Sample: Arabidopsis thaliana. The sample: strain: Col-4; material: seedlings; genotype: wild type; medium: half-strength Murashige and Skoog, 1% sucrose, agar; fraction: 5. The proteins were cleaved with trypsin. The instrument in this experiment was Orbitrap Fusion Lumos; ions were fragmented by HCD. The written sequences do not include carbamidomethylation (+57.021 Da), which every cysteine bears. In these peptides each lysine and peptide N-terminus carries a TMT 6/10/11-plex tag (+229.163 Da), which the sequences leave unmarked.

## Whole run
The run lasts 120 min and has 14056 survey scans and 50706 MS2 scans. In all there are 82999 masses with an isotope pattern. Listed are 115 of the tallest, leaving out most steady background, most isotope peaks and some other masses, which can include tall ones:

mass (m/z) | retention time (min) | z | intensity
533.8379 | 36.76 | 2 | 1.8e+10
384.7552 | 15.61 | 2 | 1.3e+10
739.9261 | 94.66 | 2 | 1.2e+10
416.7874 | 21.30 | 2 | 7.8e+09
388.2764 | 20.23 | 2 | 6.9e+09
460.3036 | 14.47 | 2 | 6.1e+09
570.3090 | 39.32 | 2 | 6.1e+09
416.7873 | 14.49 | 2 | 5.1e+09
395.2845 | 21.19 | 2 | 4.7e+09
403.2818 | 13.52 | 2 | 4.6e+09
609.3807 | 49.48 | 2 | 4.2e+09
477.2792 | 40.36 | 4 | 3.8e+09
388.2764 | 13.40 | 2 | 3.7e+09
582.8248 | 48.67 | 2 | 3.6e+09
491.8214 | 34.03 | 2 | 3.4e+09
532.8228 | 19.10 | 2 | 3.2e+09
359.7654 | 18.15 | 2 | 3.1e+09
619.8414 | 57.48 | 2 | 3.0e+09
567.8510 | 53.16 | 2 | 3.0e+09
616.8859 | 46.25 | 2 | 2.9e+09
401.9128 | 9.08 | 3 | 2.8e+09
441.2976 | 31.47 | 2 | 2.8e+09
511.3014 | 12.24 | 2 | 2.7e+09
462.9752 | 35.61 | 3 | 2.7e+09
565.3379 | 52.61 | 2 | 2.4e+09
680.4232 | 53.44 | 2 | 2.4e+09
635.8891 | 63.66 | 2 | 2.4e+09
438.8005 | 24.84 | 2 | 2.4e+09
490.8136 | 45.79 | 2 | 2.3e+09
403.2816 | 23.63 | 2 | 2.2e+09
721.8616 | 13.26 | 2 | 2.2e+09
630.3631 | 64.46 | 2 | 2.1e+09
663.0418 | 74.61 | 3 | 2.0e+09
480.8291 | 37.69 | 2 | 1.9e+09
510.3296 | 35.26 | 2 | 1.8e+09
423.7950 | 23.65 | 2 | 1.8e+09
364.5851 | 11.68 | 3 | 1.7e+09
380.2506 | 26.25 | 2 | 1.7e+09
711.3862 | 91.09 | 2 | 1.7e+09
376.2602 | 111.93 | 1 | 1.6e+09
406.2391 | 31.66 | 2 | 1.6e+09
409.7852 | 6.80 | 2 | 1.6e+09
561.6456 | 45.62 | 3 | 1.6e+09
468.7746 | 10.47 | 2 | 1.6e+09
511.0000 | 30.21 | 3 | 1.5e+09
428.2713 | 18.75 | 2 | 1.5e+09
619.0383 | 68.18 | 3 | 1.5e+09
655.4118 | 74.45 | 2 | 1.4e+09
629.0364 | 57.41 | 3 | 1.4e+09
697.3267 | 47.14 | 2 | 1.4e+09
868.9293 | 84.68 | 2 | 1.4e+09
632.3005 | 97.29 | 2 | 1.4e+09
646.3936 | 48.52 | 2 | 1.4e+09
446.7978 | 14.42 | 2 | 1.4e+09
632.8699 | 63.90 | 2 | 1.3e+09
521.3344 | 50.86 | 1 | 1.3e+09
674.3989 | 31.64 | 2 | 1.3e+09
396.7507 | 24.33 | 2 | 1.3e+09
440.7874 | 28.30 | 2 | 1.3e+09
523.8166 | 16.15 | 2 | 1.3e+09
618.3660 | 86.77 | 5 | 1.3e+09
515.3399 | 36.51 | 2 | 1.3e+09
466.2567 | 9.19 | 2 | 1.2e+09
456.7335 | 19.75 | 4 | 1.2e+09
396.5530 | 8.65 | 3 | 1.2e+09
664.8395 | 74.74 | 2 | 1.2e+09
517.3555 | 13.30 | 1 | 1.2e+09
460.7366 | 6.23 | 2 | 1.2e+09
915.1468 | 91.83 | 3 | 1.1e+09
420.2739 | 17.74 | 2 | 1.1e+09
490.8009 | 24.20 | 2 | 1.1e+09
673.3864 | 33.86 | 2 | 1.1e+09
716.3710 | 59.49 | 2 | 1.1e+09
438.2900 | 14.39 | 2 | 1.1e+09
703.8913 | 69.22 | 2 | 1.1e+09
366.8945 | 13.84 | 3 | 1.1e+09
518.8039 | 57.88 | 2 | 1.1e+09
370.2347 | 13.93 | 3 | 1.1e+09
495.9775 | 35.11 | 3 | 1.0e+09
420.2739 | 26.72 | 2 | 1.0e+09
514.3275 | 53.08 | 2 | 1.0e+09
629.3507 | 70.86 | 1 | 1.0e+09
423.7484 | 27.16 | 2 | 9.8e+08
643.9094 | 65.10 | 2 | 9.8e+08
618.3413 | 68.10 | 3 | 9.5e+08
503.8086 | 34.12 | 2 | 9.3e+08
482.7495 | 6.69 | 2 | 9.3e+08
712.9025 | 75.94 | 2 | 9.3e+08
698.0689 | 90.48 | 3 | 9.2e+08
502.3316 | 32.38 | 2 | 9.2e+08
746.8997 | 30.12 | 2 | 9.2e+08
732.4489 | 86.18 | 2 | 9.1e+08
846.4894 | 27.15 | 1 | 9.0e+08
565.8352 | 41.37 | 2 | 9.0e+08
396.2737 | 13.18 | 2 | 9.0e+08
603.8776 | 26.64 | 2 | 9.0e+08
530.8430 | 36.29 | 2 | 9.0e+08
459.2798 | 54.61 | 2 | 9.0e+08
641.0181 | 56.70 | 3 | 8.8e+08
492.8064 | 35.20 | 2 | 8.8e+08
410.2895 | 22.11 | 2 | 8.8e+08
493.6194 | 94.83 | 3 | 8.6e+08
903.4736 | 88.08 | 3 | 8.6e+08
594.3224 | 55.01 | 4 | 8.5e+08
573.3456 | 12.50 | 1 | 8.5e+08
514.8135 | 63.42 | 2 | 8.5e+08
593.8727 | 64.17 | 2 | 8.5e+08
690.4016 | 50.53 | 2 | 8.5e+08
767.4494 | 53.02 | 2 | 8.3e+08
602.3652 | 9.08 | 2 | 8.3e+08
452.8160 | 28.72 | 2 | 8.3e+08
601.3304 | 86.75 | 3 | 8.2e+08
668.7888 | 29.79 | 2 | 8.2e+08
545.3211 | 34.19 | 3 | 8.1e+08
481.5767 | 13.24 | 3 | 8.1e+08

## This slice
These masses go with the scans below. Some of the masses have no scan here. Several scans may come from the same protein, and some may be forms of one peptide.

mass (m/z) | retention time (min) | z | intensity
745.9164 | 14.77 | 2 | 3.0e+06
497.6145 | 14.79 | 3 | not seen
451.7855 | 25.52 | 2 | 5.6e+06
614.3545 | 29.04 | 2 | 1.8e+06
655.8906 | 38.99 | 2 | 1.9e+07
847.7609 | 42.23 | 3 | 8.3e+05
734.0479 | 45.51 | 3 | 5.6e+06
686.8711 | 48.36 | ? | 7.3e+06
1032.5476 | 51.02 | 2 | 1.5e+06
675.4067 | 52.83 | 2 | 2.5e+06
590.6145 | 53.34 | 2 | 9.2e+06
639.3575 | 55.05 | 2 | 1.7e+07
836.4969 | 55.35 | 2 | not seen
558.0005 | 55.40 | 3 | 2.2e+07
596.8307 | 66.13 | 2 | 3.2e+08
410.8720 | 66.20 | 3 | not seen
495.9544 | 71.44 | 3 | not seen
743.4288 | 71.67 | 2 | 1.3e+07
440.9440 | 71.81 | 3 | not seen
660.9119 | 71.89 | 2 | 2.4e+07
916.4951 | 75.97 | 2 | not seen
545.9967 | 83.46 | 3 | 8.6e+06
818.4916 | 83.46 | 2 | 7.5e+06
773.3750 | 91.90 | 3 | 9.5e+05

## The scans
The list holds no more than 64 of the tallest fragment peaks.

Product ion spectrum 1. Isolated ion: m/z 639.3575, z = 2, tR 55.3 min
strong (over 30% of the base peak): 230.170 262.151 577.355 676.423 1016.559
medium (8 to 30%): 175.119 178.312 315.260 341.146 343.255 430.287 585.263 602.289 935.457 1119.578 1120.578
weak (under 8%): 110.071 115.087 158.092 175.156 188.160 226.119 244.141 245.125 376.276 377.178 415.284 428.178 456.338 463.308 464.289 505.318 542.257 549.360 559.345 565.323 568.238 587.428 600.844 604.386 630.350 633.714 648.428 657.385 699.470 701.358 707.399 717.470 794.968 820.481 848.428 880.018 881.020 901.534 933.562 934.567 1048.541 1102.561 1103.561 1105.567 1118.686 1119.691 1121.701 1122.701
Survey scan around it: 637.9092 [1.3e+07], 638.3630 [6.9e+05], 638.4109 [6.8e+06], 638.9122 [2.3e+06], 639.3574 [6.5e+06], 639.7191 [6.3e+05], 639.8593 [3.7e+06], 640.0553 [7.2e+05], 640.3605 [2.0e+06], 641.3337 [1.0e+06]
Peak labels: y1 = 175.119; y2 = 262.151; y3 = 377.178; y5 = 602.289; y6 = 701.358; y7 = 848.428; y8 = 935.457; b1 = 343.255; b2 = 430.287; b3 = 577.355; b4 = 676.423; b6 = 901.534; b7 = 1016.559; y1-NH3 = 158.092; y2-H2O = 244.141; y2-NH3 = 245.125; y5-NH3 = 585.263; b3-H2O = 559.345; a1 = 315.260; a3 = 549.360; a4 = 648.428; prec-H2O(2+) = 630.350; internal PQ = 226.119; internal PQD = 341.146; internal PQDS = 428.178; intact tag = 230.170
Rank 1: ISFVPQDSR 99%
From: hypothetical protein (AT9943_LOCUS14298, A0A7G2EWY5)

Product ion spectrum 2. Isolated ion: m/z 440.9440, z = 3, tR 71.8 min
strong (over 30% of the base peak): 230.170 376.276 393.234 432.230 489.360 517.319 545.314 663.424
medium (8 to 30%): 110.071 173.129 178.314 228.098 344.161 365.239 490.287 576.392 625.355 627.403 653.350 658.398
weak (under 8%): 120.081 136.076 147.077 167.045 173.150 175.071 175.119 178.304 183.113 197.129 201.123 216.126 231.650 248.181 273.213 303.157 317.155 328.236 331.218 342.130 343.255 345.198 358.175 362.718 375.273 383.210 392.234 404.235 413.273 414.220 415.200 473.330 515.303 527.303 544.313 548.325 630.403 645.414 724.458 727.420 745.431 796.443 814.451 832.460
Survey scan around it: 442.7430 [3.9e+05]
Peak labels: y1 = 376.276; y2 = 489.360; y3 = 576.392; y4 = 663.424; b1 = 345.198; b2 = 432.230; b3 = 545.314; b4 = 658.398; b5 = 745.431; b6 = 832.460; y4-H2O = 645.414; b2-H2O = 414.220; b3-H2O = 527.303; b5-H2O = 727.420; b6-H2O = 814.451; a2 = 404.235; a3 = 517.319; a4 = 630.403; internal SS-CO = 147.077; internal SL-CO = 173.129; internal SS = 175.071; internal SL-H2O = 183.113; internal SL = 201.123; intact tag = 230.170
Rank 1: DSLISSLK 99%
From: hypothetical protein (AT9943_LOCUS14298, A0A7G2EWY5)

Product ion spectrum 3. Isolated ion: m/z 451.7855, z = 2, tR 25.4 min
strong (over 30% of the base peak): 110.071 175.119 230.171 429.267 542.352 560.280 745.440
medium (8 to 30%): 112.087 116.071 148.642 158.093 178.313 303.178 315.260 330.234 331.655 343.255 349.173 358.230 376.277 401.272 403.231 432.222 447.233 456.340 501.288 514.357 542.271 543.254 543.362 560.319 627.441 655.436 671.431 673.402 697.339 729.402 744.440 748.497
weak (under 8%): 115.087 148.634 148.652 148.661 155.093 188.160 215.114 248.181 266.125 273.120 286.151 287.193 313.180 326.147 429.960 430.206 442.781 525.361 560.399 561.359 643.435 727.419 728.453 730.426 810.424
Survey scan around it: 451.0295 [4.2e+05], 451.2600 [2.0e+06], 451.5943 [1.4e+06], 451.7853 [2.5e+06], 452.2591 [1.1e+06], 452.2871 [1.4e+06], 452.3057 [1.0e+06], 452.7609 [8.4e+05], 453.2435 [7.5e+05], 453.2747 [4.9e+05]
Peak labels: y1 = 175.119; y5 = 447.233; y6 = 560.319; b1 = 343.255; b2 = 456.340; b5 = 671.431; b6 = 728.453; y1-NH3 = 158.093; y2-NH3 = 215.114; y5-NH3 = 430.206; b3-H2O = 525.361; a1 = 315.260; a5 = 643.435; prec-H2O(2+) = 442.781; internal SAGG = 273.120; immonium R-NH3 = 112.087; intact tag = 230.171
Rank 1: LISAGGR 65%
From: Phosphoenolpyruvate carboxylase kinase 2 (PPCK2, Q93VK0), if the peptide is right
Apparently also in the isolation window: GAALLHQEGAR (3+), giving y3 = 303.178; b2 = 358.230; b3 = 429.267; y4 = 432.222; b4 = 542.352; y5 = 560.280; b5 = 655.436; y6 = 697.339; y7 = 810.424

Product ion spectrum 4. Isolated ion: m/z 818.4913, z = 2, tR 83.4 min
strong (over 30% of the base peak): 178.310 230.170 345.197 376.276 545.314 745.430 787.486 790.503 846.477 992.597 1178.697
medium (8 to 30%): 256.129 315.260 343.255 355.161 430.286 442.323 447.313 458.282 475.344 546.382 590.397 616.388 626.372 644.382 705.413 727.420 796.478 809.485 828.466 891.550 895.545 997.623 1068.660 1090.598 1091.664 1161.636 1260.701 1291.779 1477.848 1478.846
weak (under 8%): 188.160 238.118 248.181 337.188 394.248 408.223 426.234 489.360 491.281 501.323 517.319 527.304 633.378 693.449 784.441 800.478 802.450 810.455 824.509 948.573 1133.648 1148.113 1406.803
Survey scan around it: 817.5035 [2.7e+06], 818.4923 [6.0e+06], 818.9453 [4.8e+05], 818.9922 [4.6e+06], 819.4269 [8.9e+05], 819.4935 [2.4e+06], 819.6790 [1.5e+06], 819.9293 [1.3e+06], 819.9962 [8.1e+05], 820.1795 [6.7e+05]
Peak labels: y1 = 376.276; y2 = 475.344; y3 = 546.382; y4 = 693.449; y5 = 790.503; y6 = 891.550; y7 = 992.597; y8 = 1091.664; y9 = 1178.697; y10 = 1291.779; b1 = 345.197; b2 = 458.282; b3 = 545.314; b4 = 644.382; b5 = 745.430; b6 = 846.477; b8 = 1090.598; b9 = 1161.636; b10 = 1260.701; b3-H2O = 527.304; b4-H2O = 626.372; b5-H2O = 727.420; b6-H2O = 828.466; a2 = 430.286; a3 = 517.319; a4 = 616.388; a9 = 1133.648; prec-H2O(2+) = 809.485; intact tag = 230.170
Rank 1: DISVTTPFAVK 99%
From: Dolichyl-diphosphooligosaccharide--protein glycosyltransferase subunit 1A (OST1A, Q9SFX3)

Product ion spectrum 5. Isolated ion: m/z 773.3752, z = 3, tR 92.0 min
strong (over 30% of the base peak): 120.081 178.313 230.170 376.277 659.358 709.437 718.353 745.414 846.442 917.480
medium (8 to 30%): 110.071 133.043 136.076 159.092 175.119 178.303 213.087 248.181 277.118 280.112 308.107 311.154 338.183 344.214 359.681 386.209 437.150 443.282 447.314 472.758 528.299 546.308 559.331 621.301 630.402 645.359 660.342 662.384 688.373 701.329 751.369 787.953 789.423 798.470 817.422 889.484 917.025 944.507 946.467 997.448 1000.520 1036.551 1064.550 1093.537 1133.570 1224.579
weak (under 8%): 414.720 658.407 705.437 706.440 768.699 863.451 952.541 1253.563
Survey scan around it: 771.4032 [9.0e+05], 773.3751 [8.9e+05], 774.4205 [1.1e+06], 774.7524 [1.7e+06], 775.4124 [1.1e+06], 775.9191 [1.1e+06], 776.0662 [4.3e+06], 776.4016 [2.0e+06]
Peak labels: y1 = 175.119; y2 = 338.183; y5 = 621.301; y5(2+) = 311.154; y6 = 718.353; y6(2+) = 359.681; y7 = 817.422; y8 = 946.467; y9 = 1093.537; y10 = 1253.563; b3 = 559.331; b4 = 688.373; b5 = 789.423; b6 = 846.442; b7 = 917.480; b8 = 1064.550; b9 = 1224.579; y6-NH3 = 701.329; a7 = 889.484; a8 = 1036.551; internal FE = 277.118; internal FC-CO = 280.112; internal FC = 308.107; internal CFE = 437.150; immonium F = 120.081; immonium C(cam) = 133.043; immonium Y = 136.076; intact tag = 230.170
Rank 1: LTDETGAFCFEVPPGEYR picked at isotope +1 99%
From: hypothetical protein (AT9943_LOCUS14298, A0A7G2EWY5)

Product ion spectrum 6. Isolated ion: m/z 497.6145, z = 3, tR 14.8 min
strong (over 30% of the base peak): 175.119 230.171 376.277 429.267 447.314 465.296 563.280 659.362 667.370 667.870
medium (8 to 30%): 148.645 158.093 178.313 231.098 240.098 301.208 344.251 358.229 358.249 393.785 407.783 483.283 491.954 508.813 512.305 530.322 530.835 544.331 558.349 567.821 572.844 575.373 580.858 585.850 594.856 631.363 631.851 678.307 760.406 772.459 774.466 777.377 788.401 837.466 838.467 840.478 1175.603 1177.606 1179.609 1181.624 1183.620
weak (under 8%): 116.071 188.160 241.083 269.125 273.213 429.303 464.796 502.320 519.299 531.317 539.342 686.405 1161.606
Peak labels: y1 = 376.277; y2 = 447.314; y3 = 575.373; b1 = 301.208; b2 = 429.267; b4 = 659.362; b5 = 788.401; y2-H2O = 429.303; y3-NH3 = 558.349; y4-NH3 = 686.405; b3-H2O = 512.305; a1 = 273.213; a3 = 502.320; a4 = 631.363; a5 = 760.406; intact tag = 230.171
Rank 1: AQTEEQQAK 99%
From: Protein WEAK CHLOROPLAST MOVEMENT UNDER BLUE LIGHT 1 (WEB1, O48724)

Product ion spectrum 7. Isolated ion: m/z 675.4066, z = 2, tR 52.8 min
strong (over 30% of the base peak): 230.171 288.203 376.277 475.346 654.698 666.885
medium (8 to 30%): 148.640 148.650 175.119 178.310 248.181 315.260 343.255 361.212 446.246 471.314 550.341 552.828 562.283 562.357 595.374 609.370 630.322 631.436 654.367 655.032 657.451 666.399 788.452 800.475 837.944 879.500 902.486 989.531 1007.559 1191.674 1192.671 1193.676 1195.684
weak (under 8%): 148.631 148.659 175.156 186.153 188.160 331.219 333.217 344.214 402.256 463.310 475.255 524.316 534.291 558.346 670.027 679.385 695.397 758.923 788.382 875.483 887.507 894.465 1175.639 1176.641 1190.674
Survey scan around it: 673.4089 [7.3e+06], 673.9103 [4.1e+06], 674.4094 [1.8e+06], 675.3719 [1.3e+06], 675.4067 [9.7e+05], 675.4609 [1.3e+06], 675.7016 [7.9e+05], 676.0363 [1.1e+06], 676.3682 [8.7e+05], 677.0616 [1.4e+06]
Peak labels: y1 = 376.277; y2 = 463.310; y3 = 550.341; y4 = 679.385; y6 = 879.500; y7 = 1007.559; b1 = 343.255; b2 = 471.314; b3 = 558.346; b5 = 800.475; b6 = 887.507; a1 = 315.260; prec-H2O(2+) = 666.399; intact tag = 230.171
Rank 1: LQSLESSK 99%
From: Protein PHOTOPERIODIC CONTROL OF HYPOCOTYL 1 (PCH1, Q84V03)

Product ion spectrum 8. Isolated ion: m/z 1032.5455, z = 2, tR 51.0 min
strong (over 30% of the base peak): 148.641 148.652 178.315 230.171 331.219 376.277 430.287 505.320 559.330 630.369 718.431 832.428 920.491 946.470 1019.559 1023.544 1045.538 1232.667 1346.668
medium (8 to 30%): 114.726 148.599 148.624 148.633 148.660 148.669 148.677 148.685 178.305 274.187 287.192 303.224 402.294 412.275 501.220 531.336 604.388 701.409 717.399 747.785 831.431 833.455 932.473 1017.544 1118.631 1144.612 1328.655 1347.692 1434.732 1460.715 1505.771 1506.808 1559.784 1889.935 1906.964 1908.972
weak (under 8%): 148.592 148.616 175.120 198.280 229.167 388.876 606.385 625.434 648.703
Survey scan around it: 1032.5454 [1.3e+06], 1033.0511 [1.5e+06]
Peak labels: y1 = 376.277; y2 = 505.320; y3 = 604.388; y4 = 718.431; y5 = 833.455; y6 = 920.491; y7 = 1019.559; y8 = 1118.631; y9 = 1232.667; y10 = 1347.692; y11 = 1434.732; y12 = 1505.771; b1 = 331.219; b2 = 430.287; b3 = 559.330; b4 = 630.369; b5 = 717.399; b6 = 832.428; b7 = 946.470; b8 = 1045.538; b9 = 1144.612; b11 = 1346.668; b12 = 1460.715; b13 = 1559.784; y4-NH3 = 701.409; b2-H2O = 412.275; b11-H2O = 1328.655; a1 = 303.224; a2 = 402.294; a3 = 531.336; a8 = 1017.544; prec-H2O(2+) = 1023.544; intact tag = 230.171
Rank 1: TVEASDNVVSDNVEK 99%
From: Protein WEAK CHLOROPLAST MOVEMENT UNDER BLUE LIGHT 1 (WEB1, O48724)

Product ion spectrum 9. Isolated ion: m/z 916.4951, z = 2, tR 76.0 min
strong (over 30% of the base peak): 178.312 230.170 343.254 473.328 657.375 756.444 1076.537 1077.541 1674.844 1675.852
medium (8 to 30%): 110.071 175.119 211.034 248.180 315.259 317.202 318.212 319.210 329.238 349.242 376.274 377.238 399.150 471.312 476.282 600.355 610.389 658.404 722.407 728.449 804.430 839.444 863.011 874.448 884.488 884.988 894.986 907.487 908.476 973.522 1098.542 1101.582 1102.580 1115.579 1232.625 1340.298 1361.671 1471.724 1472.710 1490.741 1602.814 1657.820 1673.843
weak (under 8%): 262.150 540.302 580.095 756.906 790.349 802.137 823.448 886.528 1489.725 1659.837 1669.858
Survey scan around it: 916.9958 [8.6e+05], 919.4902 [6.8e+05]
Peak labels: y1 = 175.119; y2 = 262.150; y4 = 476.282; y9 = 1076.537; y11 = 1232.625; y12 = 1361.671; y13 = 1489.725; b1 = 343.254; b2 = 471.312; b3 = 600.355; b4 = 657.375; b5 = 756.444; y13-H2O = 1471.724; y13-NH3 = 1472.710; a1 = 315.259; a5 = 728.449; prec-H2O(2+) = 907.487; intact tag = 230.170; y9 M+1 = 1077.541; y13 M+1 = 1490.741
Rank 1: LQEGVPTCIETLSR 99%
From: Phospholipid-transporting ATPase 3 (ALA3, Q9XIE6)

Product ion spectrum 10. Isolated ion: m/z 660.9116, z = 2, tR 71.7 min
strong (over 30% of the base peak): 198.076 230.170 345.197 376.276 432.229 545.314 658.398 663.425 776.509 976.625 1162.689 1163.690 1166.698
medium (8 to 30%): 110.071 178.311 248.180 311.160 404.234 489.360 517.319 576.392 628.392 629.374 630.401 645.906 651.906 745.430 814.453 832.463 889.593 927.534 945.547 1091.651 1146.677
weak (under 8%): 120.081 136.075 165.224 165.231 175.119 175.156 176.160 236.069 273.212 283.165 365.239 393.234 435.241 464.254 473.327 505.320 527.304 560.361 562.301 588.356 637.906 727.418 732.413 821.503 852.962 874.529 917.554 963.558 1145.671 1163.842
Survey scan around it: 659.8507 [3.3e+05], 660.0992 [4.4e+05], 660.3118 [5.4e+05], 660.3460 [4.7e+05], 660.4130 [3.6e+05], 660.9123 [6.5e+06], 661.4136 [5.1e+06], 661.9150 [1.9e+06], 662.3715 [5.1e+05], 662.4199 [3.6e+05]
The same neutral mass as scan 2, at another charge and at about the same time. Shared peaks include that scan's b3, b4, b5, b6, y1, y2, y3 and y4.
Peak labels: y1 = 376.276; y2 = 489.360; y3 = 576.392; y4 = 663.425; y5 = 776.509; y6 = 889.593; y7 = 976.625; b1 = 345.197; b2 = 432.229; b3 = 545.314; b4 = 658.398; b5 = 745.430; b6 = 832.463; b7 = 945.547; b3-H2O = 527.304; b5-H2O = 727.418; b6-H2O = 814.453; b7-H2O = 927.534; a2 = 404.234; a3 = 517.319; a4 = 630.401; a7 = 917.554; prec-H2O(2+) = 651.906; intact tag = 230.170
Rank 1: DSLISSLK 99%
From: hypothetical protein (AT9943_LOCUS14298, A0A7G2EWY5)

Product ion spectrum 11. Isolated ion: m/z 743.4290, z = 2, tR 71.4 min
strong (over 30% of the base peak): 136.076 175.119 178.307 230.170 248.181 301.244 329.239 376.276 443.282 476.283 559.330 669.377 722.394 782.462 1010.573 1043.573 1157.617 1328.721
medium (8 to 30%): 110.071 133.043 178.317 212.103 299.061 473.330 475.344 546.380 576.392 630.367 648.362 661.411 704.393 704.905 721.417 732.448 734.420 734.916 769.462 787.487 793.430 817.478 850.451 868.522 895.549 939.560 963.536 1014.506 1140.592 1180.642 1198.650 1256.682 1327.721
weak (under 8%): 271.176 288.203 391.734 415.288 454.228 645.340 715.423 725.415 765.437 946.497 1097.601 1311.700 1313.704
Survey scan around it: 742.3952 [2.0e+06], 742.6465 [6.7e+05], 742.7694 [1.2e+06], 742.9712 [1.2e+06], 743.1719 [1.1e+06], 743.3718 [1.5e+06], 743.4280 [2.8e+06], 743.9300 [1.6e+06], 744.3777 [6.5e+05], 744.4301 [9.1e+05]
Peak labels: y1 = 175.119; y2 = 288.203; y4 = 476.283; y6 = 704.393; y7 = 817.478; y9 = 1043.573; y10 = 1157.617; b1 = 329.239; b2 = 443.282; b4 = 669.377; b5 = 782.462; b6 = 895.549; b7 = 1010.573; b8 = 1097.601; b9 = 1198.650; y2-NH3 = 271.176; y10-NH3 = 1140.592; b5-NH3 = 765.437; b9-H2O = 1180.642; a1 = 301.244; a2 = 415.288; prec-H2O(2+) = 734.420; prec-NH3(2+) = 734.916; internal NP = 212.103; internal NPEL = 454.228; intact tag = 230.170
Rank 1: VNPELIDSTIR 99%
From: Protein WEAK CHLOROPLAST MOVEMENT UNDER BLUE LIGHT 1 (WEB1, O48724)

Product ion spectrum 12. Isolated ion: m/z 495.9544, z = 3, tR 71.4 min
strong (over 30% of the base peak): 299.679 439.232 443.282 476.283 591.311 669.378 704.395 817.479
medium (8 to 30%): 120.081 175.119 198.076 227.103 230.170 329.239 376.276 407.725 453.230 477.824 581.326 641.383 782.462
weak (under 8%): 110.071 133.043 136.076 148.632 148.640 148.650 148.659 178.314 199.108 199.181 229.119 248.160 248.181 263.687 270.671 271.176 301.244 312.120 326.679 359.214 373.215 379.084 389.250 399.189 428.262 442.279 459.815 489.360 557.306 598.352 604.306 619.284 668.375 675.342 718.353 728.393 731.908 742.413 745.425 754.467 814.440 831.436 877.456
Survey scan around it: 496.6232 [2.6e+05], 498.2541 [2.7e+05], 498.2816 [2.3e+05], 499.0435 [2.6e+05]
Same neutral mass as scan 11, at another charge and at about the same time. Recurring here: that scan's b1, b2, b4, b5, y1, y4, y6 and y7.
Peak labels: y1 = 175.119; y3 = 389.250; y4 = 476.283; y5 = 591.311; y6 = 704.395; y7 = 817.479; b1 = 329.239; b2 = 443.282; b4 = 669.378; b5 = 782.462; y2-NH3 = 271.176; a1 = 301.244; a4 = 641.383; a5 = 754.467; internal PE-CO = 199.108; internal PE = 227.103; internal ID = 229.119; intact tag = 230.170
Rank 1: VNPELIDSTIR 99%
From: Protein WEAK CHLOROPLAST MOVEMENT UNDER BLUE LIGHT 1 (WEB1, O48724)

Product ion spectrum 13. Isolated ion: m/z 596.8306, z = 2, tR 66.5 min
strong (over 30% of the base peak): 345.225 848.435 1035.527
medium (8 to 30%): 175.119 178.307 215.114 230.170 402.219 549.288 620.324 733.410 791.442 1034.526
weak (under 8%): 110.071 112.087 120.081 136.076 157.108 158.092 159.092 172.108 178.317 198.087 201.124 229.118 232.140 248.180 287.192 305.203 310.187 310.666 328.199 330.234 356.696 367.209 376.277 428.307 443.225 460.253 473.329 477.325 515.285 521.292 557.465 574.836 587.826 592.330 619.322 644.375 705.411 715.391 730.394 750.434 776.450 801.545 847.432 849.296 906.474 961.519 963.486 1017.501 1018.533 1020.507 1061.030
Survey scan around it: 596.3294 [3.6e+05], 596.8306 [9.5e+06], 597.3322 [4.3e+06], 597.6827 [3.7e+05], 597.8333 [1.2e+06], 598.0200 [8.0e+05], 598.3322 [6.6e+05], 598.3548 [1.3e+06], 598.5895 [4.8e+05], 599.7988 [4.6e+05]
Peak labels: y1 = 175.119; y2 = 232.140; y3 = 345.225; y4 = 460.253; y6 = 644.375; y7 = 791.442; y8 = 906.474; b1 = 287.192; b2 = 402.219; b3 = 549.288; b4 = 620.324; b5 = 733.410; b6 = 848.435; b7 = 961.519; b8 = 1018.533; y1-H2O = 157.108; y1-NH3 = 158.092; y2-NH3 = 215.114; y3-NH3 = 328.199; y4-NH3 = 443.225; b5-H2O = 715.391; a3 = 521.292; a4 = 592.330; a5 = 705.411; prec-H2O(2+) = 587.826; internal ID-CO = 201.124; internal ID = 229.118; immonium R-NH3 = 112.087; immonium F = 120.081; intact tag = 230.170
Rank 1: GDFAIDIGR 99%
From: Nucleoside diphosphate kinase 1 (NDK1, P39207)

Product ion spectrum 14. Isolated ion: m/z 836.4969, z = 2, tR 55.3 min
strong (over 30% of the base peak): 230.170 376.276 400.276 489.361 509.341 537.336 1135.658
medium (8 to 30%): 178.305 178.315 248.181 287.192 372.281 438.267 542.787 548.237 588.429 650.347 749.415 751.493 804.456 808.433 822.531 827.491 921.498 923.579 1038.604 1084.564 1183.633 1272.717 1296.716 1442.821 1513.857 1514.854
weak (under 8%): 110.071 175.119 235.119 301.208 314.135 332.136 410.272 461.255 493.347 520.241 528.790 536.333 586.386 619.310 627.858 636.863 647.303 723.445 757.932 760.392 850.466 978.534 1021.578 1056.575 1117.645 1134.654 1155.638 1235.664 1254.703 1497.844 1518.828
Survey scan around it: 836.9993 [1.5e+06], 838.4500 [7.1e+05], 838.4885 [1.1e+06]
Peak labels: y1 = 376.276; y2 = 489.361; y3 = 588.429; y4 = 751.493; y5 = 822.531; y6 = 923.579; y7 = 1038.604; y8 = 1135.658; y9 = 1272.717; y9(2+) = 636.863; b1 = 287.192; b2 = 400.276; b3 = 537.336; b5 = 749.415; b6 = 850.466; b7 = 921.498; b7(2+) = 461.255; b8 = 1084.564; b8(2+) = 542.787; b9 = 1183.633; b10 = 1296.716; y7-NH3 = 1021.578; y8-H2O = 1117.645; y9-H2O = 1254.703; y9-H2O(2+) = 627.858; a2 = 372.281; a3 = 509.341; a8 = 1056.575; a9 = 1155.638; prec-H2O(2+) = 827.491; internal HP = 235.119; internal PDT = 314.135; internal PDTAY = 548.237; internal PDTAYV = 647.303; immonium H = 110.071; intact tag = 230.170
Rank 1: GLHPDTAYVIK 99%
From: hypothetical protein (AT9943_LOCUS14298, A0A7G2EWY5)

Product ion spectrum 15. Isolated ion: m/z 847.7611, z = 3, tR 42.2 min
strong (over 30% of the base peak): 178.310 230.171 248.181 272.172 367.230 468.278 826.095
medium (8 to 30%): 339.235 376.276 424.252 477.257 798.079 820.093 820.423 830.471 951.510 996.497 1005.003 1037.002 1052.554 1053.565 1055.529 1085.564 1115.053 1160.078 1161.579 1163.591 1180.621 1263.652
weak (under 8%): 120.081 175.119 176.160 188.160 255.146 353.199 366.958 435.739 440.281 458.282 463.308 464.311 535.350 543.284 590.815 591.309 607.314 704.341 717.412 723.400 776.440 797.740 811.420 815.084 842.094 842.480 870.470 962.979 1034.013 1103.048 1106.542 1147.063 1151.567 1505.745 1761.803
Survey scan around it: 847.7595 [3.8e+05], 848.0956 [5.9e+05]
Peak labels: none made
Rank 1: unidentified

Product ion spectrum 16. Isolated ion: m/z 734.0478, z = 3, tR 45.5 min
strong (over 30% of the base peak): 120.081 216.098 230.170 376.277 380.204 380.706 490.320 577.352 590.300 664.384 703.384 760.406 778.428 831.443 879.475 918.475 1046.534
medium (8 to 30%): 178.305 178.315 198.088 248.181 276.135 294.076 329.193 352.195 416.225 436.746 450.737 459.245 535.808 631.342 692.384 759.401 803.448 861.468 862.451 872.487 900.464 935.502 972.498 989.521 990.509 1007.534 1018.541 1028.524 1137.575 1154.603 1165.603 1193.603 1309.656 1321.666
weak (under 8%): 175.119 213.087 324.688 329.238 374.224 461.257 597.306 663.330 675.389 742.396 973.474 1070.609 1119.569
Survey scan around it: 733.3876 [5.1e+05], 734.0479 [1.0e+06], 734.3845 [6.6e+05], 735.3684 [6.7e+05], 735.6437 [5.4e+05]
Peak labels: y1 = 376.277; y2 = 490.320; y3 = 577.352; y4 = 664.384; y5 = 778.428; y6 = 879.475; y7 = 1007.534; y8 = 1154.603; b2 = 374.224; b3 = 461.257; b4 = 590.300; b5 = 703.384; b6 = 760.406; b7 = 831.443; b8 = 918.475; b9 = 1046.534; b10 = 1193.603; b11 = 1321.666; y6-H2O = 861.468; y6-NH3 = 862.451; y7-H2O = 989.521; y7-NH3 = 990.509; y8-NH3 = 1137.575; b6-H2O = 742.396; b8-H2O = 900.464; b9-H2O = 1028.524; a5 = 675.389; a7 = 803.448; a9 = 1018.541; a10 = 1165.603; internal SQ-H2O = 198.088; internal SQ = 216.098; internal QF = 276.135; immonium F = 120.081; intact tag = 230.170
Rank 1: GSSELGASQFQTNSSNK 99%
From: Probable WRKY transcription factor 4 (WRKY4, Q9XI90)

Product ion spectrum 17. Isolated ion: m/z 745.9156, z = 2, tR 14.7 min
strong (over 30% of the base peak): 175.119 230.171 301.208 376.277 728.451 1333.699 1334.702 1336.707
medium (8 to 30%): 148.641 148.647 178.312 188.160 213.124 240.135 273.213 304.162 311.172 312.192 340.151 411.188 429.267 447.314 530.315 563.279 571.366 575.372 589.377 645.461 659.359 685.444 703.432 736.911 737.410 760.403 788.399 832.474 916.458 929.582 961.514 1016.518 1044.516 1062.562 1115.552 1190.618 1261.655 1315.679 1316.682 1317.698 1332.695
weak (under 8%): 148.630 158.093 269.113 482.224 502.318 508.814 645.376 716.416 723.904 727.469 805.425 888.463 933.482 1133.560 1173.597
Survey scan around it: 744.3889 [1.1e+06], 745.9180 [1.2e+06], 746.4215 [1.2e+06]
Same neutral mass as scan 6, in a different charge state and at about the same time. Recurring here: scan 6's b1, b2, b4, b5, y1, y2 and y3.
Peak labels: y1 = 376.277; y2 = 447.314; y3 = 575.372; y4 = 703.432; y5 = 832.474; y6 = 961.514; y7 = 1062.562; y8 = 1190.618; b1 = 301.208; b2 = 429.267; b3 = 530.315; b4 = 659.359; b5 = 788.399; b6 = 916.458; b7 = 1044.516; b8 = 1115.552; y8-NH3 = 1173.597; a1 = 273.213; a3 = 502.318; a5 = 760.403; a6 = 888.463; a7 = 1016.518; prec-H2O(2+) = 736.911; intact tag = 230.171
Rank 1: AQTEEQQAK 99%
From: Protein WEAK CHLOROPLAST MOVEMENT UNDER BLUE LIGHT 1 (WEB1, O48724)

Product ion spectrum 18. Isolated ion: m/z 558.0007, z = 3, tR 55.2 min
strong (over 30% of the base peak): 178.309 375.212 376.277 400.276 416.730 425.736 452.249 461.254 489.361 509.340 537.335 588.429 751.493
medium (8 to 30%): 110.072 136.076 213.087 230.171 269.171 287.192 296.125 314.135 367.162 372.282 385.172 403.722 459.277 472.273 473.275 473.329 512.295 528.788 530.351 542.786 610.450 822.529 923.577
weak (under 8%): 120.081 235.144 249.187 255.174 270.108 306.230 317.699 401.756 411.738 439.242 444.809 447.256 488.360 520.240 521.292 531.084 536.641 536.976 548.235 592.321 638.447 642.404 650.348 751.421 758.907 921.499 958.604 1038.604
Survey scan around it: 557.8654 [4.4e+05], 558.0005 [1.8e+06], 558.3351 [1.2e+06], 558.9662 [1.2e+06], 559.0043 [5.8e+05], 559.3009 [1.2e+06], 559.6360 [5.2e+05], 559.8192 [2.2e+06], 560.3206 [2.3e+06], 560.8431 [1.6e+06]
Same neutral mass as scan 14, at another charge and at about the same time. The peaks in common include scan 14's b8(2+), y1, y2, y3, y4, y5, y6 and y7.
Peak labels: y1 = 376.277; y2 = 489.361; y3 = 588.429; y4 = 751.493; y5 = 822.529; y6 = 923.577; y7 = 1038.604; b1 = 287.192; b2 = 400.276; b3 = 537.335; b3(2+) = 269.171; b4(2+) = 317.699; b5(2+) = 375.212; b6(2+) = 425.736; b7 = 921.499; b7(2+) = 461.254; b8(2+) = 542.786; b9(2+) = 592.321; b6-H2O(2+) = 416.730; b7-H2O(2+) = 452.249; a2 = 372.282; a3 = 509.340; internal PD = 213.087; internal PDT-H2O = 296.125; internal PDT = 314.135; internal PDTA = 385.172; internal PDTAY = 548.235; immonium H = 110.072; immonium Y = 136.076; intact tag = 230.171
Rank 1: GLHPDTAYVIK 99%
From: hypothetical protein (AT9943_LOCUS14298, A0A7G2EWY5)

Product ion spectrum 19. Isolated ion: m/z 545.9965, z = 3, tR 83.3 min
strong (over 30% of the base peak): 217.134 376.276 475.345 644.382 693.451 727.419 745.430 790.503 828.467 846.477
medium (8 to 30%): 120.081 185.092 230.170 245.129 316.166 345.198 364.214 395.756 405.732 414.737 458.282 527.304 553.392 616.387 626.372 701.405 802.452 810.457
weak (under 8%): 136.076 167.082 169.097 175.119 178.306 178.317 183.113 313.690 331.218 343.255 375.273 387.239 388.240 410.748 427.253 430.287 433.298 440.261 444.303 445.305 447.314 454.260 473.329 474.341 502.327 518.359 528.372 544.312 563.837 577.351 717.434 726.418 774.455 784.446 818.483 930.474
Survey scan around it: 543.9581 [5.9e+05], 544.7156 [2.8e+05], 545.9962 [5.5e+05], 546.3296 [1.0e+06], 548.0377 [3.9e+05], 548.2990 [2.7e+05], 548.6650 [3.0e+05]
Same neutral mass as scan 4, in a different charge state and at about the same time. Shared peaks include that scan's b2, b4, b5, b6, y1, y2, y4 and y5.
Peak labels: y1 = 376.276; y2 = 475.345; y4 = 693.451; y5 = 790.503; y5(2+) = 395.756; b1 = 345.198; b2 = 458.282; b4 = 644.382; b5 = 745.430; b6 = 846.477; y3-H2O = 528.372; y5-NH3(2+) = 387.239; b3-H2O = 527.304; b4-H2O = 626.372; b5-H2O = 727.419; b6-H2O = 828.467; a2 = 430.287; a4 = 616.387; a5 = 717.434; a6 = 818.483; internal PF-CO = 217.134; internal PF = 245.129; internal PFA = 316.166; immonium F = 120.081; intact tag = 230.170
Rank 1: DISVTTPFAVK 99%
From: Dolichyl-diphosphooligosaccharide--protein glycosyltransferase subunit 1A (OST1A, Q9SFX3)

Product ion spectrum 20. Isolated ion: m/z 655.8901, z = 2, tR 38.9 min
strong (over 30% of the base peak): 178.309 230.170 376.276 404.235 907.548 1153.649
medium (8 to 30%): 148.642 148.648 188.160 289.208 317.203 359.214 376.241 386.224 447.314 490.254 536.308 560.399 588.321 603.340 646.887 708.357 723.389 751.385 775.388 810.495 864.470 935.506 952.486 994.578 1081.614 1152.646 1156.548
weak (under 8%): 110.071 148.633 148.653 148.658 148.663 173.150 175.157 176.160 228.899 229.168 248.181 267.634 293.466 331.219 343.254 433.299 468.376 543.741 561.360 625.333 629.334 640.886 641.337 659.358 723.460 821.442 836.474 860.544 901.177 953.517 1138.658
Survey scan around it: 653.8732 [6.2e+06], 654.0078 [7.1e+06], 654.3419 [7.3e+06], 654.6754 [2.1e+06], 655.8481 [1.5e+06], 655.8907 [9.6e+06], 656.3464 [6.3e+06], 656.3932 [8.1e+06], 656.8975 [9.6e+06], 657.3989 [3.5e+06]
Peak labels: y1 = 376.276; y2 = 447.314; y3 = 560.399; y4 = 723.460; y5 = 810.495; y6 = 907.548; y7 = 994.578; b1 = 317.203; b2 = 404.235; b4 = 588.321; b5 = 751.385; b6 = 864.470; b7 = 935.506; b2-H2O = 386.224; a1 = 289.208; a2 = 376.241; a5 = 723.389; a6 = 836.474; prec-H2O(2+) = 646.887; intact tag = 230.170
Rank 1: SSPSYLAK 99%
From: Dolichyl-diphosphooligosaccharide--protein glycosyltransferase subunit 1A (OST1A, Q9SFX3)
Apparently also in the isolation window: EMLGDCK (2+), giving b2 = 490.254; y2 = 536.308; b3 = 603.340; y4 = 708.357; b5 = 775.388; y5 = 821.442; y6 = 952.486

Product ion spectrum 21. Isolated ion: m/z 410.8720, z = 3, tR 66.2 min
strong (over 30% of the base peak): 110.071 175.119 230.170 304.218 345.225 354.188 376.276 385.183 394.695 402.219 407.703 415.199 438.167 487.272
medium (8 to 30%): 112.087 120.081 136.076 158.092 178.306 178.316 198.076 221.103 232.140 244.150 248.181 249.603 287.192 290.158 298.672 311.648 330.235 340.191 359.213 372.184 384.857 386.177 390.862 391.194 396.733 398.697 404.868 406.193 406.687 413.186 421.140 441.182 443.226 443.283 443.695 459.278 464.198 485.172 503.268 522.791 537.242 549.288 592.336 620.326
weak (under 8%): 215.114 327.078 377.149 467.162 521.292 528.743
Relative to scan 13, this peptide measures about 37.95 Da heavier. The peaks in common include that scan's b1, b2, b3, b4, y1, y2 and y3.
Peak labels: y1 = 175.119; y2 = 232.140; y3 = 345.225; y4(2+) = 249.603; y7(2+) = 415.199; b1 = 287.192; b2 = 402.219; b3 = 549.288; b4 = 620.326; y1-NH3 = 158.092; y2-NH3 = 215.114; y7-H2O(2+) = 406.193; y7-NH3(2+) = 406.687; y8-NH3(2+) = 464.198; a3 = 521.292; prec-H2O(3+) = 404.868; internal FAID[+37.9469] = 485.172; immonium R-NH3 = 112.087; immonium F = 120.081; intact tag = 230.170
Rank 1: GDFAIDIGR, carrying a calcium ion in place of two protons (+37.947 Da) at an undetermined site 90%
From: Nucleoside diphosphate kinase 1 (NDK1, P39207)

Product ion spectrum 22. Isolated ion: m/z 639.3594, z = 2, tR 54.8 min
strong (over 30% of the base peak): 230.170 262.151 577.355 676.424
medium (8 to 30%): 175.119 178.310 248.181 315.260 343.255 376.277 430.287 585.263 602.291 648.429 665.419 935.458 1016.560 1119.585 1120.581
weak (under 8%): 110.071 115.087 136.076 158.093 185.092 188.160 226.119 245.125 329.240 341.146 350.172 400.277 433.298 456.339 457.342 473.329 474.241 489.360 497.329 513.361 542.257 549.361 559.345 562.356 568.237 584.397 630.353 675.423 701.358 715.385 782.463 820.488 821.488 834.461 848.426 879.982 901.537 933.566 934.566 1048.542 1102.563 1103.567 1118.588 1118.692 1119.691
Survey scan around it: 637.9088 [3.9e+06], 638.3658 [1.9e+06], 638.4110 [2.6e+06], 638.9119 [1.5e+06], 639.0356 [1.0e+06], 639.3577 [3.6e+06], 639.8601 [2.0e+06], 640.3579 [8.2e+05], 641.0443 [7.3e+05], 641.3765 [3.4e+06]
Same precursor as scan 1. The peaks in common include that scan's b6, b7, y1, y2, y5, y6, y7 and y8.
Peak labels: y1 = 175.119; y2 = 262.151; y5 = 602.291; y6 = 701.358; y7 = 848.426; y8 = 935.458; b1 = 343.255; b2 = 430.287; b3 = 577.355; b4 = 676.424; b6 = 901.537; b7 = 1016.560; y1-NH3 = 158.093; y2-NH3 = 245.125; y5-NH3 = 585.263; b3-H2O = 559.345; a1 = 315.260; a3 = 549.361; a4 = 648.429; prec-H2O(2+) = 630.353; internal PQ = 226.119; internal PQD = 341.146; intact tag = 230.170
Rank 1: ISFVPQDSR 99%
From: hypothetical protein (AT9943_LOCUS14298, A0A7G2EWY5)

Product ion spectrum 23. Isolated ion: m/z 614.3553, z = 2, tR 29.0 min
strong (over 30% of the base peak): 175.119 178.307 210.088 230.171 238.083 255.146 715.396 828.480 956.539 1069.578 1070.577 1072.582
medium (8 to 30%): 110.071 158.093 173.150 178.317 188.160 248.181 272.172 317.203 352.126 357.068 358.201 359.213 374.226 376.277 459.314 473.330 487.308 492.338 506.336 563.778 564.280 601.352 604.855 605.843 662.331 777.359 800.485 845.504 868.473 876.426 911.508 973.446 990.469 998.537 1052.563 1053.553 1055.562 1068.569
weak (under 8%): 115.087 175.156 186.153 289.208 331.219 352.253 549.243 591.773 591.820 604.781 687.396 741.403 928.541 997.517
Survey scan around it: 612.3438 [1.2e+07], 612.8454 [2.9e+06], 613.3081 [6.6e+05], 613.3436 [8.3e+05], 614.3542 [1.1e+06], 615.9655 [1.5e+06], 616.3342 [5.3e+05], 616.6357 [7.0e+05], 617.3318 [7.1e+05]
Peak labels: y1 = 175.119; y2 = 272.172; y6 = 741.403; y8 = 911.508; b1 = 317.203; b2 = 374.226; b3 = 487.308; b4 = 601.352; b5 = 715.396; b6 = 828.480; b7 = 956.539; y1-NH3 = 158.093; y2-NH3 = 255.146; a1 = 289.208; a3 = 459.314; a5 = 687.396; a6 = 800.485; a7 = 928.541; prec-NH3(2+) = 605.843; intact tag = 230.171
Rank 1: SGINNLQPR 99%
From: Protein PHOTOPERIODIC CONTROL OF HYPOCOTYL 1 (PCH1, Q84V03)

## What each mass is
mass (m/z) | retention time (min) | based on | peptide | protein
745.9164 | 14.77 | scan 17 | AQTEEQQAK | WEB1
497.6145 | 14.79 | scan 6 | AQTEEQQAK | WEB1
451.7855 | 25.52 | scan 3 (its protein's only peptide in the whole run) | LISAGGR (uncertain) | PPCK2, if the peptide is right (rests on one peptide)
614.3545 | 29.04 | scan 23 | SGINNLQPR | PCH1
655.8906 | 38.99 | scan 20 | SSPSYLAK | OST1A
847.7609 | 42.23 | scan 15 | not assigned | -
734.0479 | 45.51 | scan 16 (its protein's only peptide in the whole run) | GSSELGASQFQTNSSNK | WRKY4 (rests on one peptide)
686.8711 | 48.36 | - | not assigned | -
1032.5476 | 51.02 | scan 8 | TVEASDNVVSDNVEK | WEB1
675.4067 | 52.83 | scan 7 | LQSLESSK | PCH1
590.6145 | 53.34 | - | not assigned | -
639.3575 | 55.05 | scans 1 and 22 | ISFVPQDSR | hypothetical protein (A0A7G2EWY5)
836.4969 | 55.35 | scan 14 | GLHPDTAYVIK | hypothetical protein (A0A7G2EWY5)
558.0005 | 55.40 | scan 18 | GLHPDTAYVIK | hypothetical protein (A0A7G2EWY5)
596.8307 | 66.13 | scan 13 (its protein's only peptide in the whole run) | GDFAIDIGR | NDK1 (rests on one peptide)
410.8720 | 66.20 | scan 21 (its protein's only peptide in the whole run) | GDFAIDIGR + a calcium ion in place of two protons (+37.947 Da) (site open) | NDK1 (rests on one peptide)
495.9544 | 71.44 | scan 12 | VNPELIDSTIR | WEB1
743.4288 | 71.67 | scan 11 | VNPELIDSTIR | WEB1
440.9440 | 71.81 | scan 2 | DSLISSLK | hypothetical protein (A0A7G2EWY5)
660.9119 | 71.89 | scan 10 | DSLISSLK | hypothetical protein (A0A7G2EWY5)
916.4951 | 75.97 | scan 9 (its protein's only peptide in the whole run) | LQEGVPTCIETLSR | ALA3 (rests on one peptide)
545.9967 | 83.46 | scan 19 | DISVTTPFAVK | OST1A
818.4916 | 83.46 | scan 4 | DISVTTPFAVK | OST1A
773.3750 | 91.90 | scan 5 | LTDETGAFCFEVPPGEYR picked at isotope +1 | hypothetical protein (A0A7G2EWY5)

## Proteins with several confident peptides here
- Scans 1, 2, 5, 10, 14, 18 and 22: 4 peptides of hypothetical protein (AT9943_LOCUS14298, A0A7G2EWY5). These scans cover residues 476-493, 762-770, 828-835 and 1019-1029 of its 1230 residues.
- Scans 4, 19 and 20: 2 peptides of Dolichyl-diphosphooligosaccharide--protein glycosyltransferase subunit 1A (OST1A, Q9SFX3). These scans cover residues 379-389 and 464-471 of its 614 residues.
- Scans 6, 8, 11, 12 and 17: 3 peptides of Protein WEAK CHLOROPLAST MOVEMENT UNDER BLUE LIGHT 1 (WEB1, O48724). These scans cover residues 6-31 and 250-258 of its 807 residues.
- Scans 7 and 23: 2 peptides of Protein PHOTOPERIODIC CONTROL OF HYPOCOTYL 1 (PCH1, Q84V03). These scans cover residues 193-200 and 351-359 of its 778 residues.